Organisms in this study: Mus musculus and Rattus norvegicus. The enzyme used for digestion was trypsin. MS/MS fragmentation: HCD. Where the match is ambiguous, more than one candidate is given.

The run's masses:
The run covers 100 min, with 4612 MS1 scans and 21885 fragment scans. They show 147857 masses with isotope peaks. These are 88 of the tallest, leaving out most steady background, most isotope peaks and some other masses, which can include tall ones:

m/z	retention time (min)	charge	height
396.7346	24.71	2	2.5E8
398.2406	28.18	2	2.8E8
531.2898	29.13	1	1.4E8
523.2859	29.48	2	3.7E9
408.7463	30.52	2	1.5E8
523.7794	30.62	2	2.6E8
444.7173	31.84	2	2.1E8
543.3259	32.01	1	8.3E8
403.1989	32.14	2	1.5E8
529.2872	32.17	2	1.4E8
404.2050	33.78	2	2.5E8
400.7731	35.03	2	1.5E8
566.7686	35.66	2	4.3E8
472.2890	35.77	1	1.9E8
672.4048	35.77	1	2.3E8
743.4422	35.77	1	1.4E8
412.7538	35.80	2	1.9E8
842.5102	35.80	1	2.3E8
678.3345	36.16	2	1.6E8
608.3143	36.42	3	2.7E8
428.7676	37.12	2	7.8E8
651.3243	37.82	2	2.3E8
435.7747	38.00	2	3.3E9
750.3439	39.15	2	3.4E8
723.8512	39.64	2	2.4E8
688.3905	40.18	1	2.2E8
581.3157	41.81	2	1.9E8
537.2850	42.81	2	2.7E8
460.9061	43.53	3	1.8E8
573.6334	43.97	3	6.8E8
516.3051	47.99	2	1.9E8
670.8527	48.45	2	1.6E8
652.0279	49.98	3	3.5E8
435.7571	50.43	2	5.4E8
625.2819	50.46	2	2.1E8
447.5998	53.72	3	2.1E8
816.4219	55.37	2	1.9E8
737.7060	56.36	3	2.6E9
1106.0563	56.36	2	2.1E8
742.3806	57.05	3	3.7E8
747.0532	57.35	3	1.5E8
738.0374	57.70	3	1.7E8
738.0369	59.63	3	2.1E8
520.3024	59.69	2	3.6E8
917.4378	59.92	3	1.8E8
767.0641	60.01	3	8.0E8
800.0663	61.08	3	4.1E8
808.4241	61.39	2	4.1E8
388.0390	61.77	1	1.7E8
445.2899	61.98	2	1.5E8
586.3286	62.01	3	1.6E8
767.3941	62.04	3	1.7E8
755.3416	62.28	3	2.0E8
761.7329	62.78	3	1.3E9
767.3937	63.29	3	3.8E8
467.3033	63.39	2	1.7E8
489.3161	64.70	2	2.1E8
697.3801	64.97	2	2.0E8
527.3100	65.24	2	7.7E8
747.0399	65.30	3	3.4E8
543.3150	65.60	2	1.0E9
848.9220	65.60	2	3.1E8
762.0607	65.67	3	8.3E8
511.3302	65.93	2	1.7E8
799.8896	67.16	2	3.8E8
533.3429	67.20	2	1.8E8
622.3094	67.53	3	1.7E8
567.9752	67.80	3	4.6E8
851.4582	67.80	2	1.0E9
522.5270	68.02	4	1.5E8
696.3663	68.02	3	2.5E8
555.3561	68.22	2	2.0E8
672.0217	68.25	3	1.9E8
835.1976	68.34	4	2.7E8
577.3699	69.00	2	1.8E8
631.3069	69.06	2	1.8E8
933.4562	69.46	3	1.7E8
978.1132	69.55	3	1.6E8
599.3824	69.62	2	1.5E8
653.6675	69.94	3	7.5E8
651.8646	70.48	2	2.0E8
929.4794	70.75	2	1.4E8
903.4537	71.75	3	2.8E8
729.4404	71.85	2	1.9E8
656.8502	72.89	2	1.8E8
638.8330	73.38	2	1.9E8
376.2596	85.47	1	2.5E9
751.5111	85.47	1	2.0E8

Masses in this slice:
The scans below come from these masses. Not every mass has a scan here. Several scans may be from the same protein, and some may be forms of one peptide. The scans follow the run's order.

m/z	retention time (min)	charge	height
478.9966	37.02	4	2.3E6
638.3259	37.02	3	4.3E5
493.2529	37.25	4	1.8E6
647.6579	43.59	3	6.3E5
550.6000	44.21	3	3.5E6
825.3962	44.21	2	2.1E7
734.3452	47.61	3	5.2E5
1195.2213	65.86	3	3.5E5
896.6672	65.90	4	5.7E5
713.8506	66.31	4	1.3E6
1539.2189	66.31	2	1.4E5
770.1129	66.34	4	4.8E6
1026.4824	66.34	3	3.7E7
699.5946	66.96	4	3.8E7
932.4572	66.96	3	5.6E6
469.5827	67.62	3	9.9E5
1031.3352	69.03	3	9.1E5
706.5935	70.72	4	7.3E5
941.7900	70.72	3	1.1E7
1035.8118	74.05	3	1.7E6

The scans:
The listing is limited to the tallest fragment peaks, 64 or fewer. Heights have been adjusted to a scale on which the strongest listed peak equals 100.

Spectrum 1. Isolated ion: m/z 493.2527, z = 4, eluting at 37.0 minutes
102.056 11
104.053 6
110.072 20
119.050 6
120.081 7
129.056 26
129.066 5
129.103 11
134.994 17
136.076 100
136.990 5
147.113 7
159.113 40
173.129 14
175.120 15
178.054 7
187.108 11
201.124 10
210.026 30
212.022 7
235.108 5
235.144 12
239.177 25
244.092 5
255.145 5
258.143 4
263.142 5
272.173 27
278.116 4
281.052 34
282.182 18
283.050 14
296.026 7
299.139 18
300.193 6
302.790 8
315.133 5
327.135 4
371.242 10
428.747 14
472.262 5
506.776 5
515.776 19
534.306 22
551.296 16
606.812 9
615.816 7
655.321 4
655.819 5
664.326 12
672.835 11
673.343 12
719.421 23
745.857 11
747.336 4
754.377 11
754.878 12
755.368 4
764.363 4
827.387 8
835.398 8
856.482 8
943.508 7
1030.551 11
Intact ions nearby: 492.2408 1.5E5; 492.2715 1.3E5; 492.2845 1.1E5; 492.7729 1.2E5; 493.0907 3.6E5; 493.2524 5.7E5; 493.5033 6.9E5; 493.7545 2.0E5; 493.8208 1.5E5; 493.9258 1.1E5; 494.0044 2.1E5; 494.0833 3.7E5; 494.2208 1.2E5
Top hit: ISVYYNEASSHK[Carbamidomethyl]YVPR
P(correct): 0.85
From: Tubulin beta-3 chain (Tubb3, Q9ERD7, Mus musculus)
What each peak is:
immonium E: 102.056
immonium H: 110.072
immonium Y: 136.076
SV-CO internal: 159.113
a2+: 173.129
y1+: 175.120
SV internal: 187.108
b2+: 201.124
VY-CO internal: 235.144
NE internal: 244.092
y2-NH3+: 255.145
VY internal: 263.142
y2+: 272.173
YN internal: 278.116
b3-H2O+: 282.182
YY-CO internal: 299.139
b3+: 300.193
NEA internal: 315.133
YY internal: 327.135
y3+: 371.242
y6++: 428.747
y7++: 472.262
y8-H2O++: 506.776
y8++: 515.776
y4+: 534.306
y9++: 551.296
y10-H2O++: 606.812
y10++: 615.816
y11-NH3++: 664.326
y11++: 672.835
y11++ isotope: 673.343
y5+: 719.421
y12-NH3++: 745.857
y12++: 754.377
y12++ isotope: 754.878
y13-NH3++: 827.387
y6+: 856.482
y7+: 943.508
y8+: 1030.551

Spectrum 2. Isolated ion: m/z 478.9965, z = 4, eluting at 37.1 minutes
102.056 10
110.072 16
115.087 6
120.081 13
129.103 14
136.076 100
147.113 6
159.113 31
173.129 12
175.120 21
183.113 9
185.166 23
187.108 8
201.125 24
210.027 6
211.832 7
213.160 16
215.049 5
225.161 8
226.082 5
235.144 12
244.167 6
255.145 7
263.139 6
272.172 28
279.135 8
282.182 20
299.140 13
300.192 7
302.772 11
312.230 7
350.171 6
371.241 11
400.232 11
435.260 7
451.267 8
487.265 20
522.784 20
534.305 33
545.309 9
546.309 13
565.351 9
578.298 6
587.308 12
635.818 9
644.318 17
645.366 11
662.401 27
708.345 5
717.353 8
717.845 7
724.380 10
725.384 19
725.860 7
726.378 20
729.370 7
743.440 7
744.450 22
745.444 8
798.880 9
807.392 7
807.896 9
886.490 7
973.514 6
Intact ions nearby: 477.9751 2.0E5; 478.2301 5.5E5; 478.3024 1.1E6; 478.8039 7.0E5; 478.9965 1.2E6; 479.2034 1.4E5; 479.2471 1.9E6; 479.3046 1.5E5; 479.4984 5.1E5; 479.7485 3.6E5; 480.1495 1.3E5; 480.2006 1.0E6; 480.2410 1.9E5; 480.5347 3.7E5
Relative to scan 1, this peptide measures about 57.02 Da lighter. Shared peaks include that scan's b2+, b3+, y1+, y2+, y3+ and y4+. Shifted by that mass, divided by the ion's charge: scan 1's y5+ to 662.401, y6++ to 400.232, y7+ to 886.490, y8+ to 973.514, y8++ to 487.265.
Top hit: ISVYYNEASSHKYVPR
P(correct): 0.99
From: Tubulin beta-3 chain (Tubb3, Q9ERD7, Mus musculus)
What each peak is:
immonium E: 102.056
immonium H: 110.072
immonium Y: 136.076
SV-CO internal: 159.113
a2+: 173.129
y1+: 175.120
b2-H2O+: 183.113
SV internal: 187.108
b2+: 201.125
VY-CO internal: 235.144
y2-NH3+: 255.145
VY internal: 263.139
y2+: 272.172
b3-H2O+: 282.182
b3+: 300.192
SVY internal: 350.171
y3+: 371.241
y6++: 400.232
y8++: 487.265
y9++: 522.784
y4+: 534.305
y10-H2O++: 578.298
y10++: 587.308
y11-NH3++: 635.818
y11++: 644.318
y5-NH3+: 645.366
y5+: 662.401
y12-NH3++: 717.353
y12++: 725.860
y13-NH3++: 798.880
y13++: 807.392
y13++ isotope: 807.896
y7+: 886.490
y8+: 973.514

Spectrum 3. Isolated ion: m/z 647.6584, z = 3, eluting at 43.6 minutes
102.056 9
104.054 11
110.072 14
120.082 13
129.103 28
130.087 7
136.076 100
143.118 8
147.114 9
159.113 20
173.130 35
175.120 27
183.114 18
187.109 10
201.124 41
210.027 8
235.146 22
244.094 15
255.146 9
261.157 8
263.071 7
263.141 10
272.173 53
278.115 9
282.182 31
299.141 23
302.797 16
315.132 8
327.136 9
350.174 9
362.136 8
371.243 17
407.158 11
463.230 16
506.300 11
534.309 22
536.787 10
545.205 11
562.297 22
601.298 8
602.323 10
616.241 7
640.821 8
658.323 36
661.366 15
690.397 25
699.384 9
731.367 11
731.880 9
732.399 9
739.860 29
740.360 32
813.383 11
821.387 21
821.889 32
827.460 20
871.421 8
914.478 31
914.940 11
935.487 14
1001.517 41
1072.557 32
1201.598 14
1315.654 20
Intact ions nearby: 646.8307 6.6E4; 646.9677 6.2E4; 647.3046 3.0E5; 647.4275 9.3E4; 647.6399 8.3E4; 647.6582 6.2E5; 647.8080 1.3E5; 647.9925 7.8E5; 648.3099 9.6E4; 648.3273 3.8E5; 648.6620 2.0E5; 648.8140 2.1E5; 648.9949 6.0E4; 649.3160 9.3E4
Against scan 2, this peptide measures about 28.00 Da heavier. Shared peaks include that scan's b2+, y1+, y2+, y3+ and y4+. Shifted by that mass, divided by the ion's charge: scan 2's y5+ to 690.397, y7+ to 914.478, y8+ to 1001.517, y9++ to 536.787, y10++ to 601.298.
Top hit: ISVYYNEASSHK[Formyl]YVPR
P(correct): 0.90
From: Tubulin beta-3 chain (Tubb3, Q9ERD7, Mus musculus)
What each peak is:
immonium E: 102.056
immonium H: 110.072
immonium Y: 136.076
SV-CO internal: 159.113
a2+: 173.130
y1+: 175.120
b2-H2O+: 183.114
SV internal: 187.109
b2+: 201.124
VY-CO internal: 235.146
NE internal: 244.094
y2-NH3+: 255.146
VY internal: 263.141
y2+: 272.173
YN internal: 278.115
b3-H2O+: 282.182
YY-CO internal: 299.141
NEA internal: 315.132
YY internal: 327.136
SVY internal: 350.174
y3+: 371.243
YNE internal: 407.158
y4+: 534.309
y9++: 536.787
y10++: 601.298
y11++: 658.323
y5+: 690.397
y12++: 739.860
b6+: 740.360
y13++: 821.387
y13++ isotope: 821.889
y6+: 827.460
y7+: 914.478
y8+: 1001.517
y9+: 1072.557
y10+: 1201.598
y11+: 1315.654

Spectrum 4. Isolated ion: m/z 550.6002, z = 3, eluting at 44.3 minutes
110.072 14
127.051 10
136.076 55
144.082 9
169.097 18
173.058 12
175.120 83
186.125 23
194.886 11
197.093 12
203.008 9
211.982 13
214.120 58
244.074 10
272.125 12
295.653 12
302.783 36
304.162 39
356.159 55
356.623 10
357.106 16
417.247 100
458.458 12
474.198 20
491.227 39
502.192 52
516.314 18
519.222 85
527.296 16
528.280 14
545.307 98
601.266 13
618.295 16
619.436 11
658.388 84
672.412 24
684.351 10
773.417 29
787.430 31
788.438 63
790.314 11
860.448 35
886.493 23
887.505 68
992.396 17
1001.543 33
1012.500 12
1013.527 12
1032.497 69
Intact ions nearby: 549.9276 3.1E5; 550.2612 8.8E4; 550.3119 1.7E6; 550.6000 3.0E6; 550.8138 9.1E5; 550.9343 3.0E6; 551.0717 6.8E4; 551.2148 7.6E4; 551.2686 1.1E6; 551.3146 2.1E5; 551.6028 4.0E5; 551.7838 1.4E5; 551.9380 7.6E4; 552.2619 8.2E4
Top hit: PSGNYVGDSDLQLER
P(correct): 0.99
From: Tubulin beta-3 chain (Tubb3, Q9ERD7, Mus musculus)
What each peak is:
immonium Y: 136.076
GD internal: 173.058
y1+: 175.120
a3+: 214.120
VGD internal: 272.125
y2+: 304.162
b4+: 356.159
y3+: 417.247
a5+: 491.227
b5-NH3+: 502.192
b5+: 519.222
y4-H2O+: 527.296
y4-NH3+: 528.280
y4+: 545.307
b6-NH3+: 601.266
b6+: 618.295
y5+: 658.388
y6+: 773.417
y7+: 860.448
b10+: 992.396
y9+: 1032.497

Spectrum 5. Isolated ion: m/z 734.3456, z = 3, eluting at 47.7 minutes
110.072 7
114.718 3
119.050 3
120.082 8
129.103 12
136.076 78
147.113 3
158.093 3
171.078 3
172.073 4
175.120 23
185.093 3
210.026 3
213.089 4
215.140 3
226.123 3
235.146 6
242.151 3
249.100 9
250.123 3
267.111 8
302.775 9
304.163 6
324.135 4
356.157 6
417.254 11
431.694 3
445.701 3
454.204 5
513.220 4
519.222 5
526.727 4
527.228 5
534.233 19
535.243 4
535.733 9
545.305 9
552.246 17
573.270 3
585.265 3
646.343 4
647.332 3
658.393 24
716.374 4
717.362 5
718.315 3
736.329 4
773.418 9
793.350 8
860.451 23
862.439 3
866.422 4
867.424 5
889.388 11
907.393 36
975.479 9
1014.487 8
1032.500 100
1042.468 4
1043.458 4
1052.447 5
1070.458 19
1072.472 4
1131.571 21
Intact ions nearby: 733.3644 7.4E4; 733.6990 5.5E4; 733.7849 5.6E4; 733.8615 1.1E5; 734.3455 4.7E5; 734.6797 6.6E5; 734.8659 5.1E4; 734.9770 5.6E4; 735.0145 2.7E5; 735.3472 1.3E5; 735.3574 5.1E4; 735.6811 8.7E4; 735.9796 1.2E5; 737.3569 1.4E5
Relative to scan 4, this peptide measures about 551.24 Da heavier. Shared peaks include that scan's y1+, y2+, y4+, y5+, y6+, y7+ and y9+. Moved by the same mass: that scan's b4+ to 907.393 (b9+ here), b5+ to 1070.458 (b10+ here).
Top hit: EHGIDPSGNYVGDSDLQLER
P(correct): 0.99
From: Tubulin beta-3 chain (Tubb3, Q9ERD7, Mus musculus)
What each peak is:
immonium H: 110.072
immonium Y: 136.076
y1-NH3+: 158.093
GN internal: 172.073
y1+: 175.120
PS internal: 185.093
DP internal: 213.089
LQ internal: 242.151
b2-H2O+: 249.100
b2+: 267.111
y2+: 304.163
b3+: 324.135
PSGN internal: 356.157
b9++: 454.204
PSGNY internal: 519.222
b10-H2O++: 526.727
b10-H2O++ isotope: 527.228
b5-H2O+: 534.233
b10++: 535.733
y4+: 545.305
b5+: 552.246
b11++: 585.265
y5+: 658.393
b7-H2O+: 718.315
b7+: 736.329
y6+: 773.418
b8+: 793.350
y7+: 860.451
b9-H2O+: 889.388
b9+: 907.393
y8+: 975.479
y9-H2O+: 1014.487
y9+: 1032.500
a10+: 1042.468
b10-H2O+: 1052.447
b10+: 1070.458
y10+: 1131.571

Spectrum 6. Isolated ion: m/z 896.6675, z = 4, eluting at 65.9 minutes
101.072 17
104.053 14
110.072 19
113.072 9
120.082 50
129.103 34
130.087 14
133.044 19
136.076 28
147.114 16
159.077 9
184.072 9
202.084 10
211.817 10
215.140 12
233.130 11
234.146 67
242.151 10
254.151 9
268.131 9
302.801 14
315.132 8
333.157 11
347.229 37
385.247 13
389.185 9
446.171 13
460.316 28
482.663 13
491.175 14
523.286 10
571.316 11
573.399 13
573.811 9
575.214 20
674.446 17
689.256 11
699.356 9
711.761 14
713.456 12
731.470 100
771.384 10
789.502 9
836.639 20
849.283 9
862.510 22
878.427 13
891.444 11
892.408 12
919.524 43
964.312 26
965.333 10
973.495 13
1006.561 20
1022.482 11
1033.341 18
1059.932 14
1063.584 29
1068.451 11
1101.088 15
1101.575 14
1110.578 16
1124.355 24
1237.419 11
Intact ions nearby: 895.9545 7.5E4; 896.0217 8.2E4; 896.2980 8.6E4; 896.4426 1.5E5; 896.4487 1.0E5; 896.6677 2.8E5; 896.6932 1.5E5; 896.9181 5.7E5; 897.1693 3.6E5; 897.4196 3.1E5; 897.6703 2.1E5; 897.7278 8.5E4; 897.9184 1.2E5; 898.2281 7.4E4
Top hit: [Formyl]-KEC[Carbamidomethyl]ENC[Carbamidomethyl]DC[Carbamidomethyl]LQGFQLTHSLGGGTGSGMGTLLISK
P(correct): 0.90
From: Tubulin beta-3 chain (Tubb3, Q9ERD7, Mus musculus)
What each peak is:
immonium Q: 101.072
immonium M: 104.053
immonium H: 110.072
immonium F: 120.082
a1+: 129.103
y1-NH3+: 130.087
immonium C(cam): 133.044
y1+: 147.114
GT internal: 159.077
GSG-H2O internal: 184.072
GSG internal: 202.084
LT internal: 215.140
y2+: 234.146
LQ internal: 242.151
b2-H2O+: 268.131
QGF internal: 333.157
y3+: 347.229
GTLL internal: 385.247
b3+: 446.171
y4+: 460.316
b7++: 482.663
y11-H2O++: 523.286
y5+: 573.399
y12-H2O++: 573.811
b4+: 575.214
y6+: 674.446
b5+: 689.256
b11++: 711.761
y7-H2O+: 713.456
y7+: 731.470
b6+: 849.283
y8+: 862.510
precursor-NH3++++: 892.408
y9+: 919.524
b7+: 964.312
y10+: 1006.561
b17-NH3++: 1059.932
y11+: 1063.584
b17++: 1068.451
y23-H2O++: 1101.088
y23-NH3++: 1101.575
b8+: 1124.355
b9+: 1237.419

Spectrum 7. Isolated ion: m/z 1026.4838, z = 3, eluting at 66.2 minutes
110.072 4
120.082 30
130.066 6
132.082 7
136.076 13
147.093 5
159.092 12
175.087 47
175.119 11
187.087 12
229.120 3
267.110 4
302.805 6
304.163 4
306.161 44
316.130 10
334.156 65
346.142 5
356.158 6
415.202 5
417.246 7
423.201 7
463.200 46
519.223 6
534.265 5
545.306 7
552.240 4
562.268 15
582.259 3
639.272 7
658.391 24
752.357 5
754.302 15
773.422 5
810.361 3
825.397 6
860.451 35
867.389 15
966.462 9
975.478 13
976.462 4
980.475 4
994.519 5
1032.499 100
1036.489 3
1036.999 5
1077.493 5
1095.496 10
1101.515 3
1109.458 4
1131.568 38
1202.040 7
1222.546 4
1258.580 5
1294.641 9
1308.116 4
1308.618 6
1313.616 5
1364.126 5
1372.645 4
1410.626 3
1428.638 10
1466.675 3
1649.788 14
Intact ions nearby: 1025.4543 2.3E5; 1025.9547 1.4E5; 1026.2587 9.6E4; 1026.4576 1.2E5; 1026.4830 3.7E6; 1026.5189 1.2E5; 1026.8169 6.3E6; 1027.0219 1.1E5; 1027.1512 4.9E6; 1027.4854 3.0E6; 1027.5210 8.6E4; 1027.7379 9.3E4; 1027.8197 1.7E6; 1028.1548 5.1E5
Against scan 5, the neutral mass is about 876.41 Da heavier. Shared peaks include that scan's y2+, y4+, y5+, y6+, y7+, y8+, y9+ and y10+. Moved by the same mass: scan 5's b5+ to 1428.638 (b12+ here).
Top hit: FWEVISDEHGIDPSGNYVGDSDLQLER
P(correct): 0.99
From: Tubulin beta-3 chain (Tubb3, Q9ERD7, Mus musculus)
What each peak is:
immonium H: 110.072
immonium F: 120.082
immonium Y: 136.076
immonium W: 159.092
y1+: 175.119
EV internal: 229.120
EH internal: 267.110
y2+: 304.163
a2+: 306.161
WE internal: 316.130
b2+: 334.156
PSGN internal: 356.158
WEV internal: 415.202
y3+: 417.246
HGID internal: 423.201
b3+: 463.200
PSGNY internal: 519.223
y4+: 545.306
b4+: 562.268
y5+: 658.391
y6+: 773.422
y15++: 825.397
y7+: 860.451
y8+: 975.478
y9+: 1032.499
y19++: 1036.489
y19++ isotope: 1036.999
y10+: 1131.568
y22++: 1202.040
y23++: 1258.580
y11+: 1294.641
y24++: 1308.116
y24++ isotope: 1308.618
b11+: 1313.616
y25-NH3++: 1364.126
y25++: 1372.645
b12-H2O+: 1410.626
b12+: 1428.638
y15+: 1649.788

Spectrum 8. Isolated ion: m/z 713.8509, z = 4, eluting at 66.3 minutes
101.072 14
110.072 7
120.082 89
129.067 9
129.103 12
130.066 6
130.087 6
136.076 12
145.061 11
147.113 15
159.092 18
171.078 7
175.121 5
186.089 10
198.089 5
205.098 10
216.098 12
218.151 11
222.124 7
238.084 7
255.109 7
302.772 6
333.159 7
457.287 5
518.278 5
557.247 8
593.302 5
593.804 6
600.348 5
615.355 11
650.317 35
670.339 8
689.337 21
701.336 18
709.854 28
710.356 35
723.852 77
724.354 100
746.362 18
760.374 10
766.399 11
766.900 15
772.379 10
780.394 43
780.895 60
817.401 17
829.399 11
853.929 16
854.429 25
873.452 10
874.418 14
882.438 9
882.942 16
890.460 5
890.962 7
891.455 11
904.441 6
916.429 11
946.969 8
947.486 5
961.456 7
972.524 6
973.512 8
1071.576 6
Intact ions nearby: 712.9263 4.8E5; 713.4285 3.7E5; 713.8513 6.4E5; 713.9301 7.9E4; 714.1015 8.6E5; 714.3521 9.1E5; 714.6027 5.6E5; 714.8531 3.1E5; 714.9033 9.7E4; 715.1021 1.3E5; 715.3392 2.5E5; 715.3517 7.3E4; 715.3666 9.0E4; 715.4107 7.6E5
Top hit: none found

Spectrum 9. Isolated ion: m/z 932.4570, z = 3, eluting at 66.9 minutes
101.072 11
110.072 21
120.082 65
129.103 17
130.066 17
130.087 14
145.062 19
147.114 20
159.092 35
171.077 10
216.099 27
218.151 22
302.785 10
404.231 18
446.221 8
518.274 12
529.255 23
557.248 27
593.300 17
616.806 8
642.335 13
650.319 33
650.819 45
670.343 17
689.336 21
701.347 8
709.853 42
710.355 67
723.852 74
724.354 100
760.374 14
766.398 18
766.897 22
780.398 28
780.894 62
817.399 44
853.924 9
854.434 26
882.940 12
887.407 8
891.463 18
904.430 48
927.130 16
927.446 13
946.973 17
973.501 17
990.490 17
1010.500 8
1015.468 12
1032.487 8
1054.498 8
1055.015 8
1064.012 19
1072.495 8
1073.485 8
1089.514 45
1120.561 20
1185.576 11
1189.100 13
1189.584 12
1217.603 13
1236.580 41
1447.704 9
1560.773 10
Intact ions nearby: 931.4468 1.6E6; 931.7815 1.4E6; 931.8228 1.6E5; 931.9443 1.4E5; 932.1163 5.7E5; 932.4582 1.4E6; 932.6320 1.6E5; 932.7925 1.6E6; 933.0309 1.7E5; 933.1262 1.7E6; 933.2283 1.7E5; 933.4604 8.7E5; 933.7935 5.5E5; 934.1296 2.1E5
Top hit: SGAFGHLFRPDNFIFGQSGAGNNWAK
P(correct): 0.99
From: Tubulin beta-3 chain (Tubb3, Q9ERD7, Mus musculus)
What each peak is:
immonium Q: 101.072
immonium H: 110.072
immonium F: 120.082
y1-H2O+: 129.103
y1-NH3+: 130.087
b2+: 145.062
y1+: 147.114
immonium W: 159.092
b3+: 216.099
y2+: 218.151
y3+: 404.231
y4+: 518.274
a6+: 529.255
b6+: 557.248
b11++: 593.300
a7+: 642.335
b12++: 650.319
b12++ isotope: 650.819
b7+: 670.343
y6+: 689.336
b13++: 723.852
b13++ isotope: 724.354
y7+: 760.374
b14++: 780.398
b8+: 817.399
b15++: 853.924
y9-NH3+: 887.407
y9+: 904.430
b9+: 973.501
y10-NH3+: 1015.468
y10+: 1032.487
y19-H2O++: 1054.498
y19-NH3++: 1055.015
y11-NH3+: 1072.495
y11+: 1089.514
b11+: 1185.576
y12+: 1236.580

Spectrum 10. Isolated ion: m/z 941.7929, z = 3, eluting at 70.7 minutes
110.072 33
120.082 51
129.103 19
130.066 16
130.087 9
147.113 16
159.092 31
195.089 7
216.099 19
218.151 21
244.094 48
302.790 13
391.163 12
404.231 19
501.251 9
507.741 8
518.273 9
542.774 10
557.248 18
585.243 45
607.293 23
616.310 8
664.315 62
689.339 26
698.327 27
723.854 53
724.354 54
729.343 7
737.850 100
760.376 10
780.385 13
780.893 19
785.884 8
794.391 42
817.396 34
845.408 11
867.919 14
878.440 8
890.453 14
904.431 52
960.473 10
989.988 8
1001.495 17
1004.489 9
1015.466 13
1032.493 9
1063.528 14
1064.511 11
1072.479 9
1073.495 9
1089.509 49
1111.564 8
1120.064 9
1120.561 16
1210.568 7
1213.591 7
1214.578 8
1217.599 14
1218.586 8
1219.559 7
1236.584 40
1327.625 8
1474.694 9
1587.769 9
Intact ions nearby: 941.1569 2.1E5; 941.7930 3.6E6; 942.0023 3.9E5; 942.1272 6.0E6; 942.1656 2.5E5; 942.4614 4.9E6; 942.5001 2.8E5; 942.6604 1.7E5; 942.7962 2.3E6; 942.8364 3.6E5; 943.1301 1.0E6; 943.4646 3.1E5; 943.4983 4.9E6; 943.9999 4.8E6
Compared with scan 9, the neutral mass is about 28.01 Da heavier. Recurring here: scan 9's y3+, y4+, y6+, y7+, y9+, y10+, y11+ and y12+. Shifted by that mass, divided by the ion's charge: that scan's b6+ to 585.243, b9+ to 1001.495, b11+ to 1213.591, b11++ to 607.293, b12++ to 664.315.
Top hit: [Formyl]-SGAFGHLFRPDNFIFGQSGAGNNWAK
P(correct): 0.85
From: Tubulin beta-3 chain (Tubb3, Q9ERD7, Mus musculus)
What each peak is:
immonium H: 110.072
immonium F: 120.082
y1-H2O+: 129.103
y1-NH3+: 130.087
y1+: 147.113
immonium W: 159.092
GH internal: 195.089
a3+: 216.099
y2+: 218.151
b3+: 244.094
b4+: 391.163
y3+: 404.231
b9++: 501.251
y10-H2O++: 507.741
y4+: 518.273
a6+: 557.248
b6+: 585.243
b11++: 607.293
b12++: 664.315
y6+: 689.339
b7+: 698.327
b13-NH3++: 729.343
b13++: 737.850
y7+: 760.376
b14-NH3++: 785.884
b14++: 794.391
y8+: 817.396
b15++: 867.919
y9+: 904.431
b17++: 960.473
y18++: 989.988
b9+: 1001.495
y10-NH3+: 1015.466
y10+: 1032.493
y19++: 1063.528
y11-NH3+: 1072.479
y11+: 1089.509
y20++: 1120.064
y20++ isotope: 1120.561
b23++: 1210.568
b11+: 1213.591
y12-NH3+: 1219.559
y12+: 1236.584
b12+: 1327.625
b13+: 1474.694
b14+: 1587.769

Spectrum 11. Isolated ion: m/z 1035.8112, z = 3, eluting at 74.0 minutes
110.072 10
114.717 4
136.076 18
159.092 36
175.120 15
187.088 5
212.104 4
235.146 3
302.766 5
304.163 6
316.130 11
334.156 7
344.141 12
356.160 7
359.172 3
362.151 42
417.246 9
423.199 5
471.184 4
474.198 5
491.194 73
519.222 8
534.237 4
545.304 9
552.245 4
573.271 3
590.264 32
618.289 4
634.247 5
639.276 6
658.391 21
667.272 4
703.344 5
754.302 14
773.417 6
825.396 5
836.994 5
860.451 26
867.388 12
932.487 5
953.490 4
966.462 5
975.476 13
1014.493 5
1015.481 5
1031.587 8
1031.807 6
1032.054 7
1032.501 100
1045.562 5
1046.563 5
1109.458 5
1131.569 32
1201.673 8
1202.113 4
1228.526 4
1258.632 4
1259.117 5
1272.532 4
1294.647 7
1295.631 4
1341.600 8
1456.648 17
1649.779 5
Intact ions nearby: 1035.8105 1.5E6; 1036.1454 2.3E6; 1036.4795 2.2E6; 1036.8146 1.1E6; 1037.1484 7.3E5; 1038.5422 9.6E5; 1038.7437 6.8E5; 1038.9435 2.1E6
Compared with scan 7, the neutral mass is about 27.98 Da heavier. Recurring here: scan 7's y5+, y6+, y7+, y8+, y9+, y10+, y15+ and y15++. Shifted by that mass: scan 7's b3+ to 491.194, b4+ to 590.264, b12+ to 1456.648.
Top hit: [Formyl]-FWEVISDEHGIDPSGNYVGDSDLQLER
P(correct): 0.85
From: Tubulin beta-3 chain (Tubb3, Q9ERD7, Mus musculus)
What each peak is:
immonium H: 110.072
immonium Y: 136.076
immonium W: 159.092
y1+: 175.120
y2+: 304.163
WE internal: 316.130
a2+: 334.156
b2-H2O+: 344.141
PSGN internal: 356.160
b2+: 362.151
y3+: 417.246
HGID internal: 423.199
b3+: 491.194
PSGNY internal: 519.222
y4+: 545.304
b4+: 590.264
PSGNYV internal: 618.289
y5+: 658.391
b5+: 703.344
y6+: 773.417
y15++: 825.396
y7+: 860.451
y8+: 975.476
y9-H2O+: 1014.493
y9-NH3+: 1015.481
y9+: 1032.501
y10+: 1131.569
b10+: 1228.526
b12+: 1456.648
y15+: 1649.779

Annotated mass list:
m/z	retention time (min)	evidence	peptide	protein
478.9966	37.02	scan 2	ISVYYNEASSHKYVPR	Tubb3
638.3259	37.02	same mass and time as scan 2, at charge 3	ISVYYNEASSHKYVPR	Tubb3
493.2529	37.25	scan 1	ISVYYNEASSHK[Carbamidomethyl]YVPR	Tubb3
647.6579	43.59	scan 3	ISVYYNEASSHK[Formyl]YVPR	Tubb3
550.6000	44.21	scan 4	PSGNYVGDSDLQLER	Tubb3
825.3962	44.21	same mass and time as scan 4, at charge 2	PSGNYVGDSDLQLER	Tubb3
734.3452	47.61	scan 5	EHGIDPSGNYVGDSDLQLER	Tubb3
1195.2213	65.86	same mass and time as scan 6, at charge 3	[Formyl]-KEC[Carbamidomethyl]ENC[Carbamidomethyl]DC[Carbamidomethyl]LQGFQLTHSLGGGTGSGMGTLLISK	Tubb3
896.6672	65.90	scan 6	[Formyl]-KEC[Carbamidomethyl]ENC[Carbamidomethyl]DC[Carbamidomethyl]LQGFQLTHSLGGGTGSGMGTLLISK	Tubb3
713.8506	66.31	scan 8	no label	-
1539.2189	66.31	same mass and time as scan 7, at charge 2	FWEVISDEHGIDPSGNYVGDSDLQLER	Tubb3
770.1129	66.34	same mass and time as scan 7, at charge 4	FWEVISDEHGIDPSGNYVGDSDLQLER	Tubb3
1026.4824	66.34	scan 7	FWEVISDEHGIDPSGNYVGDSDLQLER	Tubb3
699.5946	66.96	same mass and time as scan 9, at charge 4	SGAFGHLFRPDNFIFGQSGAGNNWAK	Tubb3
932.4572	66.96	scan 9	SGAFGHLFRPDNFIFGQSGAGNNWAK	Tubb3
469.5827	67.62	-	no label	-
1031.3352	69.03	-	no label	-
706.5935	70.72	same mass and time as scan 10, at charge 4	[Formyl]-SGAFGHLFRPDNFIFGQSGAGNNWAK	Tubb3
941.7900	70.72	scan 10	[Formyl]-SGAFGHLFRPDNFIFGQSGAGNNWAK	Tubb3
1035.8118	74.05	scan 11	[Formyl]-FWEVISDEHGIDPSGNYVGDSDLQLER	Tubb3

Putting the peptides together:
- Scans 1, 2, 3, 4, 5, 6, 7, 9, 10 and 11: 6 peptides of Tubulin beta-3 chain (Tubb3, Q9ERD7, Mus musculus). These scans cover residues 20-62, 78-103 and 122-154 of its 450 residues.